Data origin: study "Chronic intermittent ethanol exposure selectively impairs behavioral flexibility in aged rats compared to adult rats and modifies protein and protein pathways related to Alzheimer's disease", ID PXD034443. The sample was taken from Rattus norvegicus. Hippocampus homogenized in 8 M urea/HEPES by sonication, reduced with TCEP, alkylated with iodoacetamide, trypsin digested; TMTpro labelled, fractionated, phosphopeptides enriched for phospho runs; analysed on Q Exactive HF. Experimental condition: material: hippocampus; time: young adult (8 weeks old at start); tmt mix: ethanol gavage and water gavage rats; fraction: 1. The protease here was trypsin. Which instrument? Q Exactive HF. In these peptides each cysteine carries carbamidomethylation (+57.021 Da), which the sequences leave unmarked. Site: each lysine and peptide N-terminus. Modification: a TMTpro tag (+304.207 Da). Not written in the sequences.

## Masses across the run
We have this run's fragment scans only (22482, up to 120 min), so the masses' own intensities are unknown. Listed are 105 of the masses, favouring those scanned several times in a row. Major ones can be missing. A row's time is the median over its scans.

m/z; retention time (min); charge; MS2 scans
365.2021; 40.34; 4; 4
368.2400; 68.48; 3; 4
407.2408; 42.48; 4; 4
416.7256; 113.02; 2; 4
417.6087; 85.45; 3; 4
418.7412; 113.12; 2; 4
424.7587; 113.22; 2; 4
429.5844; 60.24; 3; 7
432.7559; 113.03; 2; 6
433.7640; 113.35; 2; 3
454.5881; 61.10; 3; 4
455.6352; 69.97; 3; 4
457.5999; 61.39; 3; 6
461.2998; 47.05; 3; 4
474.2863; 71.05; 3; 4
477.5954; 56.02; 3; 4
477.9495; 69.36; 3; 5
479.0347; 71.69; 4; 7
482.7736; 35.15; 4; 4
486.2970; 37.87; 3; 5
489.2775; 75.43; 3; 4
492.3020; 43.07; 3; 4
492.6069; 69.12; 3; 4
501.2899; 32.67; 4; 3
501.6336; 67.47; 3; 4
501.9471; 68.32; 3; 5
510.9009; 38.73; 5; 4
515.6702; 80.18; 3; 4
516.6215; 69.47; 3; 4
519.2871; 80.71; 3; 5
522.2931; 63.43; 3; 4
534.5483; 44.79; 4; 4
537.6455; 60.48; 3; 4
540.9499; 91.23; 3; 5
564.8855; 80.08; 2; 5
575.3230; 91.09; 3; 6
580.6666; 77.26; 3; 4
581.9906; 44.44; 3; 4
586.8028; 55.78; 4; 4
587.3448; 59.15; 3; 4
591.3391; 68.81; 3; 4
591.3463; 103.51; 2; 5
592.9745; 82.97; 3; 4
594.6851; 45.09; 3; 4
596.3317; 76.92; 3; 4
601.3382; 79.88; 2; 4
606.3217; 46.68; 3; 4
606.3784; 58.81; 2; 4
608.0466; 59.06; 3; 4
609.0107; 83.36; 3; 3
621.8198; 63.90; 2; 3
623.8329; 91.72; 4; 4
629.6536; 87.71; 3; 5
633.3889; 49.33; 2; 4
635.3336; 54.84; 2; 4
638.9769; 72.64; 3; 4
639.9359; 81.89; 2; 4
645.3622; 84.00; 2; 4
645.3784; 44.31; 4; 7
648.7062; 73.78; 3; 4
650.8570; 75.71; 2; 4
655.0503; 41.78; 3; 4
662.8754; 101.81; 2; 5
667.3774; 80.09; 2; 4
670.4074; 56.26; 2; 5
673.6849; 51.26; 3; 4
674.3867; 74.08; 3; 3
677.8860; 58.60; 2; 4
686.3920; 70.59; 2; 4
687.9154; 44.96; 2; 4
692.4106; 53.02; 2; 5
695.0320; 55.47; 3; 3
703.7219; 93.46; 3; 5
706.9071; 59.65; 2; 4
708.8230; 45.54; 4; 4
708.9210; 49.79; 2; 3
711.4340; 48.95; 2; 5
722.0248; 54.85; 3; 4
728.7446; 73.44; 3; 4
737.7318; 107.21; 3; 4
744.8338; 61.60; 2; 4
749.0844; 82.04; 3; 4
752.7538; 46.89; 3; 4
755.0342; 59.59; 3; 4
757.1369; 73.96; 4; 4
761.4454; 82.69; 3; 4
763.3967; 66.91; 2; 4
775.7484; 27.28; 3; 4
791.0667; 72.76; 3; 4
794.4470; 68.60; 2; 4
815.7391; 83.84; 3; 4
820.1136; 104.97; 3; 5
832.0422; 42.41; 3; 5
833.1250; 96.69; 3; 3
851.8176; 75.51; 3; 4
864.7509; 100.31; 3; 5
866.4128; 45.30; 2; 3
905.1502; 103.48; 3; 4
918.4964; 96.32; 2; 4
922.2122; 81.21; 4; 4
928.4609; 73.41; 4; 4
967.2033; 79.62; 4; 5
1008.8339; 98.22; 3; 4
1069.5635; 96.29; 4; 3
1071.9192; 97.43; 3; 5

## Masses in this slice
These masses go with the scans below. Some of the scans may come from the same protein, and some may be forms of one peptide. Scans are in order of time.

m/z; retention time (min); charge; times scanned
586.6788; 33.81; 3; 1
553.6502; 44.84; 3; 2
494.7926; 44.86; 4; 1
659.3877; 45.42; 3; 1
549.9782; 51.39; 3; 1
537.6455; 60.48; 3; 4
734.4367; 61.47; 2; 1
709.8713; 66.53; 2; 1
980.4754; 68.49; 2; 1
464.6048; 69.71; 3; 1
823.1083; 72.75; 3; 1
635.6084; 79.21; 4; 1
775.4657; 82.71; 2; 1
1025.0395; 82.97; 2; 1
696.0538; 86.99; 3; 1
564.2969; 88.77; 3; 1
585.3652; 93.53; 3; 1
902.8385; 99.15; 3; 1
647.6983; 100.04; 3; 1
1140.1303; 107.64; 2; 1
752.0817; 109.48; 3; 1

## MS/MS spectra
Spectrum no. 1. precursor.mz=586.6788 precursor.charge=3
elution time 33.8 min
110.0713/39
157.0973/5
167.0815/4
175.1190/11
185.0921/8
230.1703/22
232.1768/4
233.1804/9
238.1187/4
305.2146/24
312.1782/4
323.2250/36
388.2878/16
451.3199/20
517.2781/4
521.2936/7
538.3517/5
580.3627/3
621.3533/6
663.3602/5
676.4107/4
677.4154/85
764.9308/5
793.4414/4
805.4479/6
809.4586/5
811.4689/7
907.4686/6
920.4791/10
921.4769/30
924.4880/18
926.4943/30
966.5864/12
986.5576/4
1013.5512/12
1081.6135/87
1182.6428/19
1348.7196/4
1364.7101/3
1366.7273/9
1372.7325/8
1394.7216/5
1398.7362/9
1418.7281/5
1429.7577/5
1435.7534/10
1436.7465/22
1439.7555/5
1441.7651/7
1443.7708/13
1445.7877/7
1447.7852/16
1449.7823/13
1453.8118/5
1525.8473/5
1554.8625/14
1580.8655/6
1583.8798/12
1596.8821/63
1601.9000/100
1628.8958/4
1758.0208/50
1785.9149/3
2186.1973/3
Fragment assignments:
305.2146 whole tag
451.3199 y1
580.3627 y2
663.3602 internal KDD
677.4154 y3
907.4686 y5
966.5864 b3
1081.6135 b4
1758.0208 p
Proposed peptides:
#1 NKDDPEK	0.99
Protein: Golgin B1 (Golgb1, G3V6A8)

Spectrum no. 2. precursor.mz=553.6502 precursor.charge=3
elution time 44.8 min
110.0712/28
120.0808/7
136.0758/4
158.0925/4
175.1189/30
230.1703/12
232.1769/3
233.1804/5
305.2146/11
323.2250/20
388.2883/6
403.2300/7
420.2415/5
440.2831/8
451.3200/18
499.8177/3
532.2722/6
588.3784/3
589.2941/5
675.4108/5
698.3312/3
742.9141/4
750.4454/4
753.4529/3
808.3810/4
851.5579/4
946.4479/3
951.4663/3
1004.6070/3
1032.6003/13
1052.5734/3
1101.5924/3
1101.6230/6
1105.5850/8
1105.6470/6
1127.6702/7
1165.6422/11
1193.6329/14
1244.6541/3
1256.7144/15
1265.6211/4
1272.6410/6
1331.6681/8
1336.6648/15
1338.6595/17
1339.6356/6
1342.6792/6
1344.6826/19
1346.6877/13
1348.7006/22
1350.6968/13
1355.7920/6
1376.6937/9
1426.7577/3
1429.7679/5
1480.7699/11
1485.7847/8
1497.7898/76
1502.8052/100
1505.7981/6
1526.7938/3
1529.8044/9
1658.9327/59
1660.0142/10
Fragment assignments:
120.0808 imm(F)
158.0925 y1-17
175.1189 y1
305.2146 whole tag
403.2300 y3
499.8177 b3^2
532.2722 y4
742.9141 b7^2
808.3810 y6
851.5579 b2
1127.6702 b4
1256.7144 b5
1355.7920 b6
1658.9327 p
Proposed peptides:
#1 NKFEEVER	0.90
Protein: Glucosidase 2 subunit beta (Prkcsh, F7EM53)

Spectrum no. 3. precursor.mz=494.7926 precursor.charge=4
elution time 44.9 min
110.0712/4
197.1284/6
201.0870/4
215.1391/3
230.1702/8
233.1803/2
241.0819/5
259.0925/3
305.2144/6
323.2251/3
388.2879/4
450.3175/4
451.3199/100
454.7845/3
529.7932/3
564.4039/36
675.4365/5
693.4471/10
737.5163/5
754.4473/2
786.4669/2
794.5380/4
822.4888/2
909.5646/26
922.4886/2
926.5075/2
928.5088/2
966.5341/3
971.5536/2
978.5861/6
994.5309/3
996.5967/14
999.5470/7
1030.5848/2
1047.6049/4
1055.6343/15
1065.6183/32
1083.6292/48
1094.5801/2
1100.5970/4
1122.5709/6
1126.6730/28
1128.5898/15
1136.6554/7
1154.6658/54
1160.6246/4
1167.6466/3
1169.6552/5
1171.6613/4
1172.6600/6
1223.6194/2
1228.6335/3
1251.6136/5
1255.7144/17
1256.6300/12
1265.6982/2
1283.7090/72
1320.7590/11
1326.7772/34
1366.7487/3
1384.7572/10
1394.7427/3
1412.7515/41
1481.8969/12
Fragment assignments:
201.0870 internal AE
241.0819 internal EE-18
259.0925 internal EE
305.2144 whole tag
451.3199 y1
564.4039 y2
675.4365 y3-18
693.4471 y3
737.5163 b1
794.5380 b2
822.4888 y4
909.5646 b3
978.5861 b4-18
996.5967 b4
1055.6343 a5
1065.6183 b5-18
1083.6292 b5
1126.6730 a6
1136.6554 b6-18
1154.6658 b6
1255.7144 a7
1265.6982 b7-18
1283.7090 b7
1384.7572 a8
1394.7427 b8-18
1412.7515 b8
Proposed peptides:
#1 KGDSSAEELK	0.99
Protein: Large ribosomal subunit protein eL13 (Rpl13, P41123)

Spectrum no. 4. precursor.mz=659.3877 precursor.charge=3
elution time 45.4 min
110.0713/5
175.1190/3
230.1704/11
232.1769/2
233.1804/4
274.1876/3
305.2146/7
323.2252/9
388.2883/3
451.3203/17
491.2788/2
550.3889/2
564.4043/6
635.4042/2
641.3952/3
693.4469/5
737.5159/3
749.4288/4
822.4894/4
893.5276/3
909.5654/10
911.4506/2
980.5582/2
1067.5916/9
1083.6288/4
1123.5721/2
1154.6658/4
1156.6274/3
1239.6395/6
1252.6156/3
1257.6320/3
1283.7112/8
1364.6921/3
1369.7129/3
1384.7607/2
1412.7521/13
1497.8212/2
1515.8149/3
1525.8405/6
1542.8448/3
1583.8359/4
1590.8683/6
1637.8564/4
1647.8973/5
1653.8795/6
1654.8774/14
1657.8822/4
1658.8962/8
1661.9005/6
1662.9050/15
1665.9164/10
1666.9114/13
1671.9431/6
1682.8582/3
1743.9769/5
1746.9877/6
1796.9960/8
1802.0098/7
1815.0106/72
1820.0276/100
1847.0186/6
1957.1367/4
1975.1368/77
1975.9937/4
Same neutral mass as scan 3, in a different charge state. Recurring here: scan 3's b5, b6, b7, b8, y1, y2, y3 and y4.
Fragment assignments:
305.2146 whole tag
451.3203 y1
564.4043 y2
693.4469 y3
737.5159 b1
822.4894 y4
893.5276 y5
909.5654 b3
980.5582 y6
1067.5916 y7
1083.6288 b5
1154.6658 b6
1239.6395 y9
1283.7112 b7
1384.7607 a8
1412.7521 b8
1525.8405 b9
Proposed peptides:
#1 KGDSSAEELK	0.99
Protein: Large ribosomal subunit protein eL13 (Rpl13, P41123)

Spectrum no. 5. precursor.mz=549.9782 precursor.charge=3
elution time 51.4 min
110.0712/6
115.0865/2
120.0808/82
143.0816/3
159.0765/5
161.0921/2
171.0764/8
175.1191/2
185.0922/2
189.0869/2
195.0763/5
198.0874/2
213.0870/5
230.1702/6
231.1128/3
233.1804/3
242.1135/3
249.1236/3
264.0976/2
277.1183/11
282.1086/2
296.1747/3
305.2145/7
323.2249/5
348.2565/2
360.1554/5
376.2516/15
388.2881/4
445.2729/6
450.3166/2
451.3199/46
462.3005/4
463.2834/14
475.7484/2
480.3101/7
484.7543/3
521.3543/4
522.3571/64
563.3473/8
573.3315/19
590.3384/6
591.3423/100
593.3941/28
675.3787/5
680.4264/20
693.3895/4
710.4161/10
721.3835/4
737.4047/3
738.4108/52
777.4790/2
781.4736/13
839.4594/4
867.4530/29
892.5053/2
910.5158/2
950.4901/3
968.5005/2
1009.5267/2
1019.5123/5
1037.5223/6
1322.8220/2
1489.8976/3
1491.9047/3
Fragment assignments:
115.0865 internal AA-28
120.0808 imm(F)
143.0816 internal AA
159.0765 internal SA
161.0921 internal TS-28
171.0764 internal TS-18
189.0869 internal TS
249.1236 internal FE-28
277.1183 internal FE
305.2145 whole tag
348.2565 a1
376.2516 b1
445.2729 b2-18
451.3199 y1
463.2834 b2
522.3571 y2
563.3473 a3
573.3315 b3-18
591.3423 b3
593.3941 y3
680.4264 y4
710.4161 a4
721.3835 b4-17
738.4108 b4
781.4736 y5
839.4594 a5
867.4530 b5
892.5053 y6-18
910.5158 y6
950.4901 b6-18
968.5005 b6
1037.5223 b7-18
Proposed peptides:
#1 ASQFETSAAK	0.99
Protein: Vesicle-associated membrane protein 2 (Vamp2, P63045) (or a close relative)

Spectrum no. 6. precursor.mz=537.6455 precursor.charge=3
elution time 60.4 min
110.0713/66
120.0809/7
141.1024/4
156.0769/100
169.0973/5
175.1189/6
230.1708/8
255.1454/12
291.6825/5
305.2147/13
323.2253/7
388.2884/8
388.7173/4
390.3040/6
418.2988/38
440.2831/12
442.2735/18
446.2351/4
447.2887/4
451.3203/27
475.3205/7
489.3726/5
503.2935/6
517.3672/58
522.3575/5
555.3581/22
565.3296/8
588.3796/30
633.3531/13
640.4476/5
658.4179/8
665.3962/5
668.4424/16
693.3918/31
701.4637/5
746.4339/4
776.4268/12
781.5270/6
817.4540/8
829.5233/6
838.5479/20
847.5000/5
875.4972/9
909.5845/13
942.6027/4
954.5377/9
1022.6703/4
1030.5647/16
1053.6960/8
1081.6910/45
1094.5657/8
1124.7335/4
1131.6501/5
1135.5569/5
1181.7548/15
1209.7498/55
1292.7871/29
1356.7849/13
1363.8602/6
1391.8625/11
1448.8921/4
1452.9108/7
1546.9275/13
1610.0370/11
Fragment assignments: none
Proposed peptides: no confident match

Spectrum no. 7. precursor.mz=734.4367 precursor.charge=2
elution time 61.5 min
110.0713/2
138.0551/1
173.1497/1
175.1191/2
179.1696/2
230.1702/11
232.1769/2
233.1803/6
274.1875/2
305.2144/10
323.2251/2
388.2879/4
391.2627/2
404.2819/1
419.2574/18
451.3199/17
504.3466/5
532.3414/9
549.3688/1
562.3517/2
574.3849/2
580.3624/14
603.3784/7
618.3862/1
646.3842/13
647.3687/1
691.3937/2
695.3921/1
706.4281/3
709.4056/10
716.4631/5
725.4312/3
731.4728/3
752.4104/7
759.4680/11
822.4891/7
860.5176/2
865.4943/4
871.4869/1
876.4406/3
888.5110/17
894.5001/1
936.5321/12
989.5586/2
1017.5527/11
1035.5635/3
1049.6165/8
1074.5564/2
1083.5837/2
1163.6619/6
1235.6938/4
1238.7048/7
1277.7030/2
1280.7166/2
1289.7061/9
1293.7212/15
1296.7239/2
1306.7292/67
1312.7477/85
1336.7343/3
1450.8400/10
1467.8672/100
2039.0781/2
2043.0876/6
Fragment assignments:
305.2144 whole tag
391.2627 a1
419.2574 b1
451.3199 y1
504.3466 a2
532.3414 b2
562.3517 y2-18
580.3624 y2
618.3862 a3
646.3842 b3
691.3937 y3-18
709.4056 y3
725.4312 p-18^2
731.4728 a4
759.4680 b4
822.4891 y4
860.5176 a5
871.4869 b5-17
888.5110 b5
936.5321 y5
989.5586 a6
1017.5527 b6
1049.6165 y6
1467.8672 p
Proposed peptides:
#1 NLNLEEK	0.90
Protein: Dynactin subunit 1 (Dctn1, P28023)

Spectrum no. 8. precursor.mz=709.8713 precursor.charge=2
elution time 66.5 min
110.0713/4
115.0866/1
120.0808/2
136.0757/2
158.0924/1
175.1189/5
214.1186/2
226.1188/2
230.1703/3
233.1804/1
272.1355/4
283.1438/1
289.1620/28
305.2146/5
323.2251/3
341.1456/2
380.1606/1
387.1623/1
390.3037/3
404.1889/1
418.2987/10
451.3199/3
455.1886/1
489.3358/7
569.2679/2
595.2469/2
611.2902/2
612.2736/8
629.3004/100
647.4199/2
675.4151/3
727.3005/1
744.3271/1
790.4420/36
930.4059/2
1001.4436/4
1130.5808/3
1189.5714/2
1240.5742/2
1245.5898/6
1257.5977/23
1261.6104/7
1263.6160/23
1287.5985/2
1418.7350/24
Fragment assignments:
158.0924 y1-17
175.1189 y1
226.1188 internal PQ
272.1355 y2-17
289.1620 y2
305.2146 whole tag
341.1456 internal DPQ
387.1623 y3-17
390.3037 a1
404.1889 y3
418.2987 b1
455.1886 internal PQDN
489.3358 b2
611.2902 y5-18
612.2736 y5-17
629.3004 y5
647.4199 a3
675.4151 b3
727.3005 y6-17
744.3271 y6
790.4420 b4
930.4059 y7
1001.4436 y8
1130.5808 b7
1418.7350 p
Proposed peptides:
#1 LAWDPQDNR	0.99
Protein: Dmx-like 2 (Dmxl2, A0A8I5ZMW1)

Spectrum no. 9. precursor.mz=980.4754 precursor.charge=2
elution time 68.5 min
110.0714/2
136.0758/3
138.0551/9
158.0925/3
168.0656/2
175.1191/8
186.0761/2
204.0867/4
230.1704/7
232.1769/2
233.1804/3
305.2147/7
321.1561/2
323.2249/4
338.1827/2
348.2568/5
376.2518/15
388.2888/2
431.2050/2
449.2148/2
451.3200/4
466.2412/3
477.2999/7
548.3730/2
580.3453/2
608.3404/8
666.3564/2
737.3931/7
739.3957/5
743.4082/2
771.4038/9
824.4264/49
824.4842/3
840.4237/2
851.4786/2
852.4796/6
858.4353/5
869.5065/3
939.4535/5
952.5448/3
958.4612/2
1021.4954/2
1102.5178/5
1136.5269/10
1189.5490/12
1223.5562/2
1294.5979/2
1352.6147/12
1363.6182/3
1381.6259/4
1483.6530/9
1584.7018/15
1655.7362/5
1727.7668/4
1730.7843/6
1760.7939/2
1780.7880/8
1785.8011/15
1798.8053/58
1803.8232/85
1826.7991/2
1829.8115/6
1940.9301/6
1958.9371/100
Fragment assignments:
136.0758 imm(Y)
158.0925 y1-17
175.1191 y1
305.2147 whole tag
321.1561 y2-17
338.1827 y2
348.2568 a1
376.2518 b1
449.2148 y3-17
466.2412 y3
477.2999 b2
580.3453 a3
608.3404 b3
666.3564 y5
737.3931 y6
743.4082 a4
771.4038 b4
824.4264 y7
840.4237 b5-18
858.4353 b5
939.4535 y8
1021.4954 b6
1102.5178 y9
1136.5269 b7
1189.5490 y10
1223.5562 b8
1294.5979 b9
1352.6147 y11
1363.6182 b10-18
1381.6259 b10
1483.6530 y12
1584.7018 y13
Proposed peptides:
#1 ATMYSYDSASIQYR	0.99
Protein: Gamma-aminobutyric acid receptor subunit beta-1 (Gabrb1, P15431)

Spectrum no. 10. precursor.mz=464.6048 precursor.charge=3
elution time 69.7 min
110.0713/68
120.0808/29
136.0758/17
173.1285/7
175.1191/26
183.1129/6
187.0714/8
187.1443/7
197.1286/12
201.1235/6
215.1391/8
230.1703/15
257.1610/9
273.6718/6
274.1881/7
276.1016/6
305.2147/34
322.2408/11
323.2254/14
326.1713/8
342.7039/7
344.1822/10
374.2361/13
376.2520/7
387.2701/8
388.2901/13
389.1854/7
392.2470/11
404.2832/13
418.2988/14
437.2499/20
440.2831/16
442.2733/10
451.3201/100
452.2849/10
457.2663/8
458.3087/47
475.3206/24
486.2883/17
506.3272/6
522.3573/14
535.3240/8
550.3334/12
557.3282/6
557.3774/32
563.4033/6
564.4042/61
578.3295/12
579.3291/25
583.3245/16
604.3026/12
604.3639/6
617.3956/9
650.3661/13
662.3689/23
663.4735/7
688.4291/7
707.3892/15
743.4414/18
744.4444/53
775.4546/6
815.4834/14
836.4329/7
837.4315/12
Fragment assignments:
175.1191 y1
257.1610 y2-17
274.1881 y2
305.2147 whole tag
387.2701 y3
437.2499 a1
458.3087 y4
550.3334 a2
557.3774 y5
578.3295 b2
743.4414 y7
Proposed peptides:
#1 CIAGEVAIVR	0.95
Protein: Dmx-like 2 (Dmxl2, A0A8I5ZMW1)

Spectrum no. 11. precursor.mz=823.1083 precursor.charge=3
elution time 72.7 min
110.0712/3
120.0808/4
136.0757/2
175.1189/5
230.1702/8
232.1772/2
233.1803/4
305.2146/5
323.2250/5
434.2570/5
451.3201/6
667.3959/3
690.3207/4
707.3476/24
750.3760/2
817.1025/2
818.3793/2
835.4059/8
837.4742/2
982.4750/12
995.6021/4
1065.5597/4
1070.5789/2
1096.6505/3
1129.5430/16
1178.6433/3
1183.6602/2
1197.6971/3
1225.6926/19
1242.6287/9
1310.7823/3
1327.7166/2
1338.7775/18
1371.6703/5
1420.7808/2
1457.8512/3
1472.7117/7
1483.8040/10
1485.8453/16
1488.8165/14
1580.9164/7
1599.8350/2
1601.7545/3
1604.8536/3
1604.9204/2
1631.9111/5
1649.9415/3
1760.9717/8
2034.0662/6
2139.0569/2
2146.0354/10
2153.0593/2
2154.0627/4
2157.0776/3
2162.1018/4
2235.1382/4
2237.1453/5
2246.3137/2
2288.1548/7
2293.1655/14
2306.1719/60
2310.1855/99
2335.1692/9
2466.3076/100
Fragment assignments:
120.0808 imm(F)
136.0757 imm(Y)
175.1189 y1
305.2146 whole tag
434.2570 b1
690.3207 y6-17
707.3476 y6
817.1025 p-18^3
818.3793 y7-17
835.4059 y7
982.4750 y8
995.6021 b3
1096.6505 b4
1129.5430 y9
1197.6971 a5
1225.6926 b5
1242.6287 y10
1310.7823 a6
1338.7775 b6
1371.6703 y11
1457.8512 a7
1472.7117 y12
1485.8453 b7
1601.7545 y13
1760.9717 b9
2034.0662 y14
Proposed peptides:
#1 EKETEIFFQPSQGYR	0.99
Protein: Dmx-like 2 (Dmxl2, A0A8I5ZMW1)

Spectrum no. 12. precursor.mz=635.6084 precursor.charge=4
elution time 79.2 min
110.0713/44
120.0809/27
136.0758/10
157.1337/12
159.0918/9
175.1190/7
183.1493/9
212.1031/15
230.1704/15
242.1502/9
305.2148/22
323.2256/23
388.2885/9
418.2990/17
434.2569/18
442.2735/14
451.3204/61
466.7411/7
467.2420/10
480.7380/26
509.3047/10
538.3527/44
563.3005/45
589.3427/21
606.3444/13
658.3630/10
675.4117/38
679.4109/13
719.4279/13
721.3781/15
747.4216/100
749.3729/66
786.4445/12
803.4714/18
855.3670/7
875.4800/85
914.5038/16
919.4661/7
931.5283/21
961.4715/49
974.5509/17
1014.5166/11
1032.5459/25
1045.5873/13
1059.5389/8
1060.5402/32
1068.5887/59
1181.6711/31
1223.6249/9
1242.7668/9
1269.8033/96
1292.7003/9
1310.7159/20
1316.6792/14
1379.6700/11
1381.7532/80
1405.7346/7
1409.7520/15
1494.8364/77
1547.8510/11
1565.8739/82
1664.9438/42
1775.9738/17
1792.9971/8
Fragment assignments:
110.0713 imm(H)
242.1502 internal IQ
305.2148 whole tag
434.2569 b1
451.3204 y1
538.3527 y2
563.3005 b2
606.3444 a3
675.4117 y3
719.4279 a4
747.4216 b4
786.4445 y4-17
803.4714 y4
875.4800 b5
914.5038 y5-17
931.5283 y5
974.5509 b6
1045.5873 b7
1068.5887 y6
1181.6711 y7
1292.7003 y8-18
1310.7159 y8
1381.7532 y9
1494.8364 y10
1547.8510 y11-18
1565.8739 y11
1664.9438 y12
1775.9738 y13-17
1792.9971 y13
Proposed peptides:
#1 EEAIQVAIAELHQQHSK	0.99
Protein: Golgin B1 (Golgb1, G3V6A8)

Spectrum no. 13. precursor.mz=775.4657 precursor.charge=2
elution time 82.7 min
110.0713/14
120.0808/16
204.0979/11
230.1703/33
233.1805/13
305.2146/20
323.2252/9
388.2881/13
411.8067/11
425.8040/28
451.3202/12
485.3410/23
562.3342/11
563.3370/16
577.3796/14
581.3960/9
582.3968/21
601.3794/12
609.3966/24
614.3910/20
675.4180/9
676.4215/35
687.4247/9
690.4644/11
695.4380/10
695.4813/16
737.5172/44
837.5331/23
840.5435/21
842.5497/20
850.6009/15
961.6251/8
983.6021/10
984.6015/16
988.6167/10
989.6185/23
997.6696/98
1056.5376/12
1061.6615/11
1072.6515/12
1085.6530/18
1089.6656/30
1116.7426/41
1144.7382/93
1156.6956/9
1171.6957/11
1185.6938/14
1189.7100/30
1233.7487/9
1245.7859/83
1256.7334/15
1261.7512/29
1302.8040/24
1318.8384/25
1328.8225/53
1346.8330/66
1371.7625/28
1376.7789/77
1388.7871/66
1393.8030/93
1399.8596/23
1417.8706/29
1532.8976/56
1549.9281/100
Fragment assignments:
120.0808 imm(F)
204.0979 y2
305.2146 whole tag
614.3910 b5-18^2
737.5172 b1
850.6009 b2
997.6696 b3
1116.7426 a4
1144.7382 b4
1245.7859 b5
1318.8384 a6
1328.8225 b6-18
1346.8330 b6
1399.8596 b7-18
1417.8706 b7
1549.9281 p
Proposed peptides:
#1 KLFFTTAN	0.99
Protein: Dmx-like 2 (Dmxl2, A0A8I5ZMW1)

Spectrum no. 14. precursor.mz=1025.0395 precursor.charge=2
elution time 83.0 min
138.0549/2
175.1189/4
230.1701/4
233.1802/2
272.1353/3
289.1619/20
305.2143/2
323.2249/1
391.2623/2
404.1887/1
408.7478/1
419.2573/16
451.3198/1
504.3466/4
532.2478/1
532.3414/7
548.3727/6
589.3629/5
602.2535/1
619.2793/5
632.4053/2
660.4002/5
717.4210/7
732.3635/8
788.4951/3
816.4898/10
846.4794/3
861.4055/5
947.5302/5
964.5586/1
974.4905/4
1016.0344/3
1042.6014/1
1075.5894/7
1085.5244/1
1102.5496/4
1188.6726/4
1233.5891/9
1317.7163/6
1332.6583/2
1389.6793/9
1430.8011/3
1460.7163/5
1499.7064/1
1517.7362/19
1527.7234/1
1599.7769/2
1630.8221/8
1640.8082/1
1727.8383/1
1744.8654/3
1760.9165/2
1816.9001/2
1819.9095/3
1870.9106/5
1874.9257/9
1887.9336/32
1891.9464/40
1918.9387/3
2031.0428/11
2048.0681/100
Fragment assignments:
175.1189 y1
272.1353 y2-17
289.1619 y2
305.2143 whole tag
391.2623 a1
404.1887 y3
419.2573 b1
504.3466 a2
532.2478 y4
532.3414 b2
589.3629 b3
602.2535 y5-17
619.2793 y5
632.4053 a4
660.4002 b4
717.4210 b5
732.3635 y6
788.4951 a6
816.4898 b6
861.4055 y7
947.5302 b7
974.4905 y8
1016.0344 p-18^2
1075.5894 b8
1085.5244 y9-17
1102.5496 y9
1188.6726 b9
1233.5891 y10
1317.7163 b10
1332.6583 y11
1389.6793 y12
1430.8011 b11
1460.7163 y13
1517.7362 y14
1630.8221 y15
1760.9165 b14
Proposed peptides:
#1 NIGAGVMQIEISQDNR	0.99
Protein: Dmx-like 2 (Dmxl2, A0A8I5ZMW1)

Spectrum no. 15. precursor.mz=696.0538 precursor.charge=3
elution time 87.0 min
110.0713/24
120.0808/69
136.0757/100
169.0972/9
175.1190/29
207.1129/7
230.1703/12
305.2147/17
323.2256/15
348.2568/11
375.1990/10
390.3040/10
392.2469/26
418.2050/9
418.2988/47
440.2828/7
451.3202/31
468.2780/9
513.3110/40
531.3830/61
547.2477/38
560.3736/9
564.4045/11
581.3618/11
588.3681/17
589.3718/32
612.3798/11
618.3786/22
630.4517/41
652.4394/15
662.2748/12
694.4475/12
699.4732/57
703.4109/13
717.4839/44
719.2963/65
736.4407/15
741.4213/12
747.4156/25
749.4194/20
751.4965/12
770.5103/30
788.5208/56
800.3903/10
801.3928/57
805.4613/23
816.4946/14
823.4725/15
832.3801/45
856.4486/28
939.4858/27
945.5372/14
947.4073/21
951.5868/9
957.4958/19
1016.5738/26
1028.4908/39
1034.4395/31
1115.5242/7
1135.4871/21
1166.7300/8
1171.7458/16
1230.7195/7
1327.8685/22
Fragment assignments:
110.0713 imm(H)
175.1190 y1
305.2147 whole tag
348.2568 a1
513.3110 b2
612.3798 b3
703.4109 y6
741.4213 b4
816.4946 y7
856.4486 b5
939.4858 b6-18
945.5372 y8
957.4958 b6
1016.5738 y9
Proposed peptides:
#1 AHVEDTLAEIQVSLTR	0.99
Protein: Golgin B1 (Golgb1, G3V6A8)

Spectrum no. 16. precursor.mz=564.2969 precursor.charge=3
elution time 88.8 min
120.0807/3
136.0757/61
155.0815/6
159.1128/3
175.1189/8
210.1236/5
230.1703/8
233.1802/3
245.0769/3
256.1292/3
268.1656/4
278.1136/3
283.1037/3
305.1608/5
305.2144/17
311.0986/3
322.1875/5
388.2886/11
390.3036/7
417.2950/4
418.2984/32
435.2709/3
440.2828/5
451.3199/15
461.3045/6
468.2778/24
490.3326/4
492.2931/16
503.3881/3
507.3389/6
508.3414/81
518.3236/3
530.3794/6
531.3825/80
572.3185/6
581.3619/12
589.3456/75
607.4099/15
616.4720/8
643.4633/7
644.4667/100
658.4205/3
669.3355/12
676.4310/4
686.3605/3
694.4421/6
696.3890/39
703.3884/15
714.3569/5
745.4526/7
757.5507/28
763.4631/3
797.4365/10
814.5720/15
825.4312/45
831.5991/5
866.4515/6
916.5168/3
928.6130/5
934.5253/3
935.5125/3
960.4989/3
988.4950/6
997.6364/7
Fragment assignments:
120.0807 imm(F)
136.0757 imm(Y)
175.1189 y1
268.1656 internal PGI
305.1608 y2-17
305.2144 whole tag
322.1875 y2
435.2709 y3
440.2828 a1
468.2778 b1
492.2931 y4
572.3185 y5-17
581.3619 b2
589.3456 y5
686.3605 y6-17
696.3890 b3
703.3884 y6
797.4365 a4
825.4312 b4
866.4515 y7
960.4989 a5
988.4950 b5
Proposed peptides:
#1 YLDEYNPGIFR	0.99
Protein: Dmx-like 2 (Dmxl2, A0A8I5ZMW1)

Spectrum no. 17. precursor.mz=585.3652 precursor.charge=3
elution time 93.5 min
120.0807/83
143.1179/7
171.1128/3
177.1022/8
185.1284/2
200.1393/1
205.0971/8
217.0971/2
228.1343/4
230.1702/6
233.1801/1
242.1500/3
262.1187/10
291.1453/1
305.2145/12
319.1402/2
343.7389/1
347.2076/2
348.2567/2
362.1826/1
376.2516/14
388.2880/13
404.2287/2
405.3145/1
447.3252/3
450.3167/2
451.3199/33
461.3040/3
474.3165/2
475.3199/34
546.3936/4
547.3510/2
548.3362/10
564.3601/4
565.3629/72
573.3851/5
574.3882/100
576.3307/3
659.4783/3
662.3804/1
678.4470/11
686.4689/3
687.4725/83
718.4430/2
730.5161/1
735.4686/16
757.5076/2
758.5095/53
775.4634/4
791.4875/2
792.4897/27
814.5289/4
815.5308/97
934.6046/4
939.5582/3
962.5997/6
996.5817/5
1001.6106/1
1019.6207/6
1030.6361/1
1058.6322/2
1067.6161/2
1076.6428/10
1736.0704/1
Fragment assignments:
120.0807 imm(F)
143.1179 internal GL-28
171.1128 internal GL
177.1022 internal GF-28
185.1284 internal LA
200.1393 internal LN-28
205.0971 internal GF
228.1343 internal LN
242.1500 internal LAG
262.1187 internal GFG
305.2145 whole tag
319.1402 internal GFGG
348.2567 a1
376.2516 b1
447.3252 a2
451.3199 y1
475.3199 b2
546.3936 a3
547.3510 y2-18
548.3362 y2-17
565.3629 y2
574.3882 b3
659.4783 a4
678.4470 y3
687.4725 b4
718.4430 y4-17
730.5161 a5
735.4686 y4
758.5095 b5
775.4634 y5-17
792.4897 y5
815.5308 b6
934.6046 a7
939.5582 y6
962.5997 b7
996.5817 y7
1001.6106 b8-18
1019.6207 b8
1058.6322 b9-18
1067.6161 y8
1076.6428 b9
Proposed peptides:
#1 AVVLAGFGGLNK	0.99
Protein: Vesicle amine transport 1-like (Vat1l, M0R3N4)

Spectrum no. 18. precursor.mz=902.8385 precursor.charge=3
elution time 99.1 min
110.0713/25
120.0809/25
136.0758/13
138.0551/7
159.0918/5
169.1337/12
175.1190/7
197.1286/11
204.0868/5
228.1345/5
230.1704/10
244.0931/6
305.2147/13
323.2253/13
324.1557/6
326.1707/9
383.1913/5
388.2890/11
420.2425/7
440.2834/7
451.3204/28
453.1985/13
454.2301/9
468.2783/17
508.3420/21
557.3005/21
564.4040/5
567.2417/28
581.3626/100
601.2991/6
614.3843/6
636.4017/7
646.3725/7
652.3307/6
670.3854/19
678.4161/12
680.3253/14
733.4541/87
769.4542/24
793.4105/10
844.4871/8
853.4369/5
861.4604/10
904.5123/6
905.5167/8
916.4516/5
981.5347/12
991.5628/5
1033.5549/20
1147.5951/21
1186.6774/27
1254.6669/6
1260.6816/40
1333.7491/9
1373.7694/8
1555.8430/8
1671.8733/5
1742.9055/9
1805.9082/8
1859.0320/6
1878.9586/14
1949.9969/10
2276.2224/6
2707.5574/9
Fragment assignments:
120.0809 imm(F)
136.0758 imm(Y)
169.1337 internal PV-28
197.1286 internal PV
228.1345 internal NL
244.0931 internal EN
305.2147 whole tag
324.1557 internal PPE
326.1707 internal PVE
440.2834 a1
451.3204 y1
453.1985 internal PPEE
454.2301 internal PVEQ
468.2783 b1
508.3420 y2
567.2417 internal PPEEN
581.3626 b2
636.4017 y3
678.4161 b3
680.3253 internal PPEENL
733.4541 y4
844.4871 y5-17
904.5123 b5
1033.5549 b6
1147.5951 b7
1186.6774 y8
1260.6816 b8
1333.7491 y9
1373.7694 b9
Proposed peptides:
#1 YIPPEENLIFPVEQPQGK	0.99
Protein: Synaptotagmin-like protein 5 (Sytl5, Q812E4)

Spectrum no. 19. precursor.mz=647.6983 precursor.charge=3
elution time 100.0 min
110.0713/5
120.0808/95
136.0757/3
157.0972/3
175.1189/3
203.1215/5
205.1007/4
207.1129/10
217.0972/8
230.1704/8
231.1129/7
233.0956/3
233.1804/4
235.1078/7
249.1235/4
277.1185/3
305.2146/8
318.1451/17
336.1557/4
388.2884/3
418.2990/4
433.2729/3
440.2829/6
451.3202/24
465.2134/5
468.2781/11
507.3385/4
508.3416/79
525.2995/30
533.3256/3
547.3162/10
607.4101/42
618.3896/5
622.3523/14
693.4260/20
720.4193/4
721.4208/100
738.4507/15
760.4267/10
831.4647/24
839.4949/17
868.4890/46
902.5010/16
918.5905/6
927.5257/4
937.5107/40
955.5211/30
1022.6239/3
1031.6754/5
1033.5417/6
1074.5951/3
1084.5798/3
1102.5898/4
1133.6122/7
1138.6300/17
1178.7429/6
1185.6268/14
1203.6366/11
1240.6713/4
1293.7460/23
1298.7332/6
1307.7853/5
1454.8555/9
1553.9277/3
Fragment assignments:
120.0808 imm(F)
136.0757 imm(Y)
157.0972 internal VG
205.1007 internal TM-28
207.1129 internal FS-28
217.0972 internal FS-18
231.1129 internal FT-18
233.0956 internal TM
235.1078 internal FS
249.1235 internal FT
305.2146 whole tag
318.1451 internal SFT-18
336.1557 internal SFT
440.2829 a1
451.3202 y1
468.2781 b1
508.3416 y2
525.2995 b2
607.4101 y3
622.3523 b3
693.4260 a4
721.4208 b4
738.4507 y4
839.4949 y5
868.4890 b5
927.5257 a6
937.5107 b6-18
955.5211 b6
1074.5951 a7
1084.5798 b7-18
1102.5898 b7
1185.6268 b8-18
1203.6366 b8
Proposed peptides:
#1 YGPVFSFTMVGK	0.99
Protein: Lanosterol 14-alpha demethylase (Cyp51a1, Q64654)

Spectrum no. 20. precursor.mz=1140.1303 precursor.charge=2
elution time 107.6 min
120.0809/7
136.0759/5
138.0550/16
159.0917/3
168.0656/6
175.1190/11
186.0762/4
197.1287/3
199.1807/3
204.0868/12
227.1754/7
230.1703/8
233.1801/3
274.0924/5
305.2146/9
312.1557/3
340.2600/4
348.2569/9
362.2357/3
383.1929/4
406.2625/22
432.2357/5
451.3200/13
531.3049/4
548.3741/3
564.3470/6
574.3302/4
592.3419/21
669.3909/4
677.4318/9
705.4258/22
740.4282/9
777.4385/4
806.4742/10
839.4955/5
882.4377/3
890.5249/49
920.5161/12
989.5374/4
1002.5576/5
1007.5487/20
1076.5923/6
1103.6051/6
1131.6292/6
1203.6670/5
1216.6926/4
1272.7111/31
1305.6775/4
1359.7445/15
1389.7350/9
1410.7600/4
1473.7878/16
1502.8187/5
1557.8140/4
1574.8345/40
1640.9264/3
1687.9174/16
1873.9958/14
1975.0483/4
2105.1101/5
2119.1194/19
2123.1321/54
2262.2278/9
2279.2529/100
Fragment assignments:
120.0809 imm(F)
159.0917 imm(W)
175.1190 y1
197.1287 internal PV
305.2146 whole tag
383.1929 internal PVAD
406.2625 b1
432.2357 y3
531.3049 y4
564.3470 a2
574.3302 b2-18
592.3419 b2
677.4318 a3
705.4258 b3
777.4385 y6
806.4742 b4
890.5249 y7
920.5161 b5
989.5374 b6-18
1007.5487 b6
1076.5923 y9
1203.6670 b8
1272.7111 y11
1359.7445 y12
1389.7350 b10
1473.7878 y13
1502.8187 b11
1557.8140 y14-17
1574.8345 y14
1687.9174 y15
1873.9958 y16
2279.2529 p
Proposed peptides:
#1 TWITNSPVADLFVVWAR	0.99
Protein: Glutaryl-CoA dehydrogenase, mitochondrial (Gcdh, A6IY64)

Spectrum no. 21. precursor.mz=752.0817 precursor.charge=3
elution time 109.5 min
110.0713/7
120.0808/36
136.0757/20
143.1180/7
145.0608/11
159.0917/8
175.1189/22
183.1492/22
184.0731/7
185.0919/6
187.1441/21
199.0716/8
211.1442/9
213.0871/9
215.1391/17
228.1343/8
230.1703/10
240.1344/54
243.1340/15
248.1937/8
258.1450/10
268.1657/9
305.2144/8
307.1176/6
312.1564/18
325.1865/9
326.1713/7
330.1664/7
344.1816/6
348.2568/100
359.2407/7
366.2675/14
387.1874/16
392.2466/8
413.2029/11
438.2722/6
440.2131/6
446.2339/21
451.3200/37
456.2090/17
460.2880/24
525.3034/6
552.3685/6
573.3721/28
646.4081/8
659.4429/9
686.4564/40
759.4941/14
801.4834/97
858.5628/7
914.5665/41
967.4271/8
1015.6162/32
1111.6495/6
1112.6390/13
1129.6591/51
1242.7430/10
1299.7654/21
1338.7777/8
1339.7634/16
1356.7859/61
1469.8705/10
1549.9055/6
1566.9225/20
Fragment assignments: none
Proposed peptides: unknown

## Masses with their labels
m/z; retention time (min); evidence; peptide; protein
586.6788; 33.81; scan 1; NKDDPEK; Golgb1
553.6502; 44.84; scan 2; NKFEEVER; Prkcsh
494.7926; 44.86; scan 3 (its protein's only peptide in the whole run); KGDSSAEELK; Rpl13 (rests on one peptide)
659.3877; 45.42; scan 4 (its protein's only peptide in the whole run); KGDSSAEELK; Rpl13 (rests on one peptide)
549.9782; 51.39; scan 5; ASQFETSAAK; Vamp2 (or a close relative)
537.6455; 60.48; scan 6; unknown; -
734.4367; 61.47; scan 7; NLNLEEK; Dctn1
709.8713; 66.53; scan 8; LAWDPQDNR; Dmxl2
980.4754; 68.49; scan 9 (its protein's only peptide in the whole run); ATMYSYDSASIQYR; Gabrb1 (rests on one peptide)
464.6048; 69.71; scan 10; CIAGEVAIVR; Dmxl2
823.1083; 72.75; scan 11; EKETEIFFQPSQGYR; Dmxl2
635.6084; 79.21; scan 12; EEAIQVAIAELHQQHSK; Golgb1
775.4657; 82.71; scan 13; KLFFTTAN; Dmxl2
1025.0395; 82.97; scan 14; NIGAGVMQIEISQDNR; Dmxl2
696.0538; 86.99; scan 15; AHVEDTLAEIQVSLTR; Golgb1
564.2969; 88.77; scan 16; YLDEYNPGIFR; Dmxl2
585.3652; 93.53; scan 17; AVVLAGFGGLNK; Vat1l
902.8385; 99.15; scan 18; YIPPEENLIFPVEQPQGK; Sytl5
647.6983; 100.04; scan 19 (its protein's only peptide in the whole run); YGPVFSFTMVGK; Cyp51a1 (rests on one peptide)
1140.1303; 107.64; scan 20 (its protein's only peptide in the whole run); TWITNSPVADLFVVWAR; Gcdh (rests on one peptide)
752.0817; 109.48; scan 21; unknown; -

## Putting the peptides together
- Scans 1, 12 and 15: 3 peptides of Golgin B1 (Golgb1, G3V6A8). These scans cover residues 1033-1039, 2130-2145 and 2369-2385 of its 3228 residues.
- Scans 8, 10, 11, 13, 14 and 16: 6 peptides of Dmx-like 2 (Dmxl2, A0A8I5ZMW1). These scans cover residues 116-124, 526-536, 872-886, 1375-1384, 1884-1891 and 2991-3006 of its 3035 residues.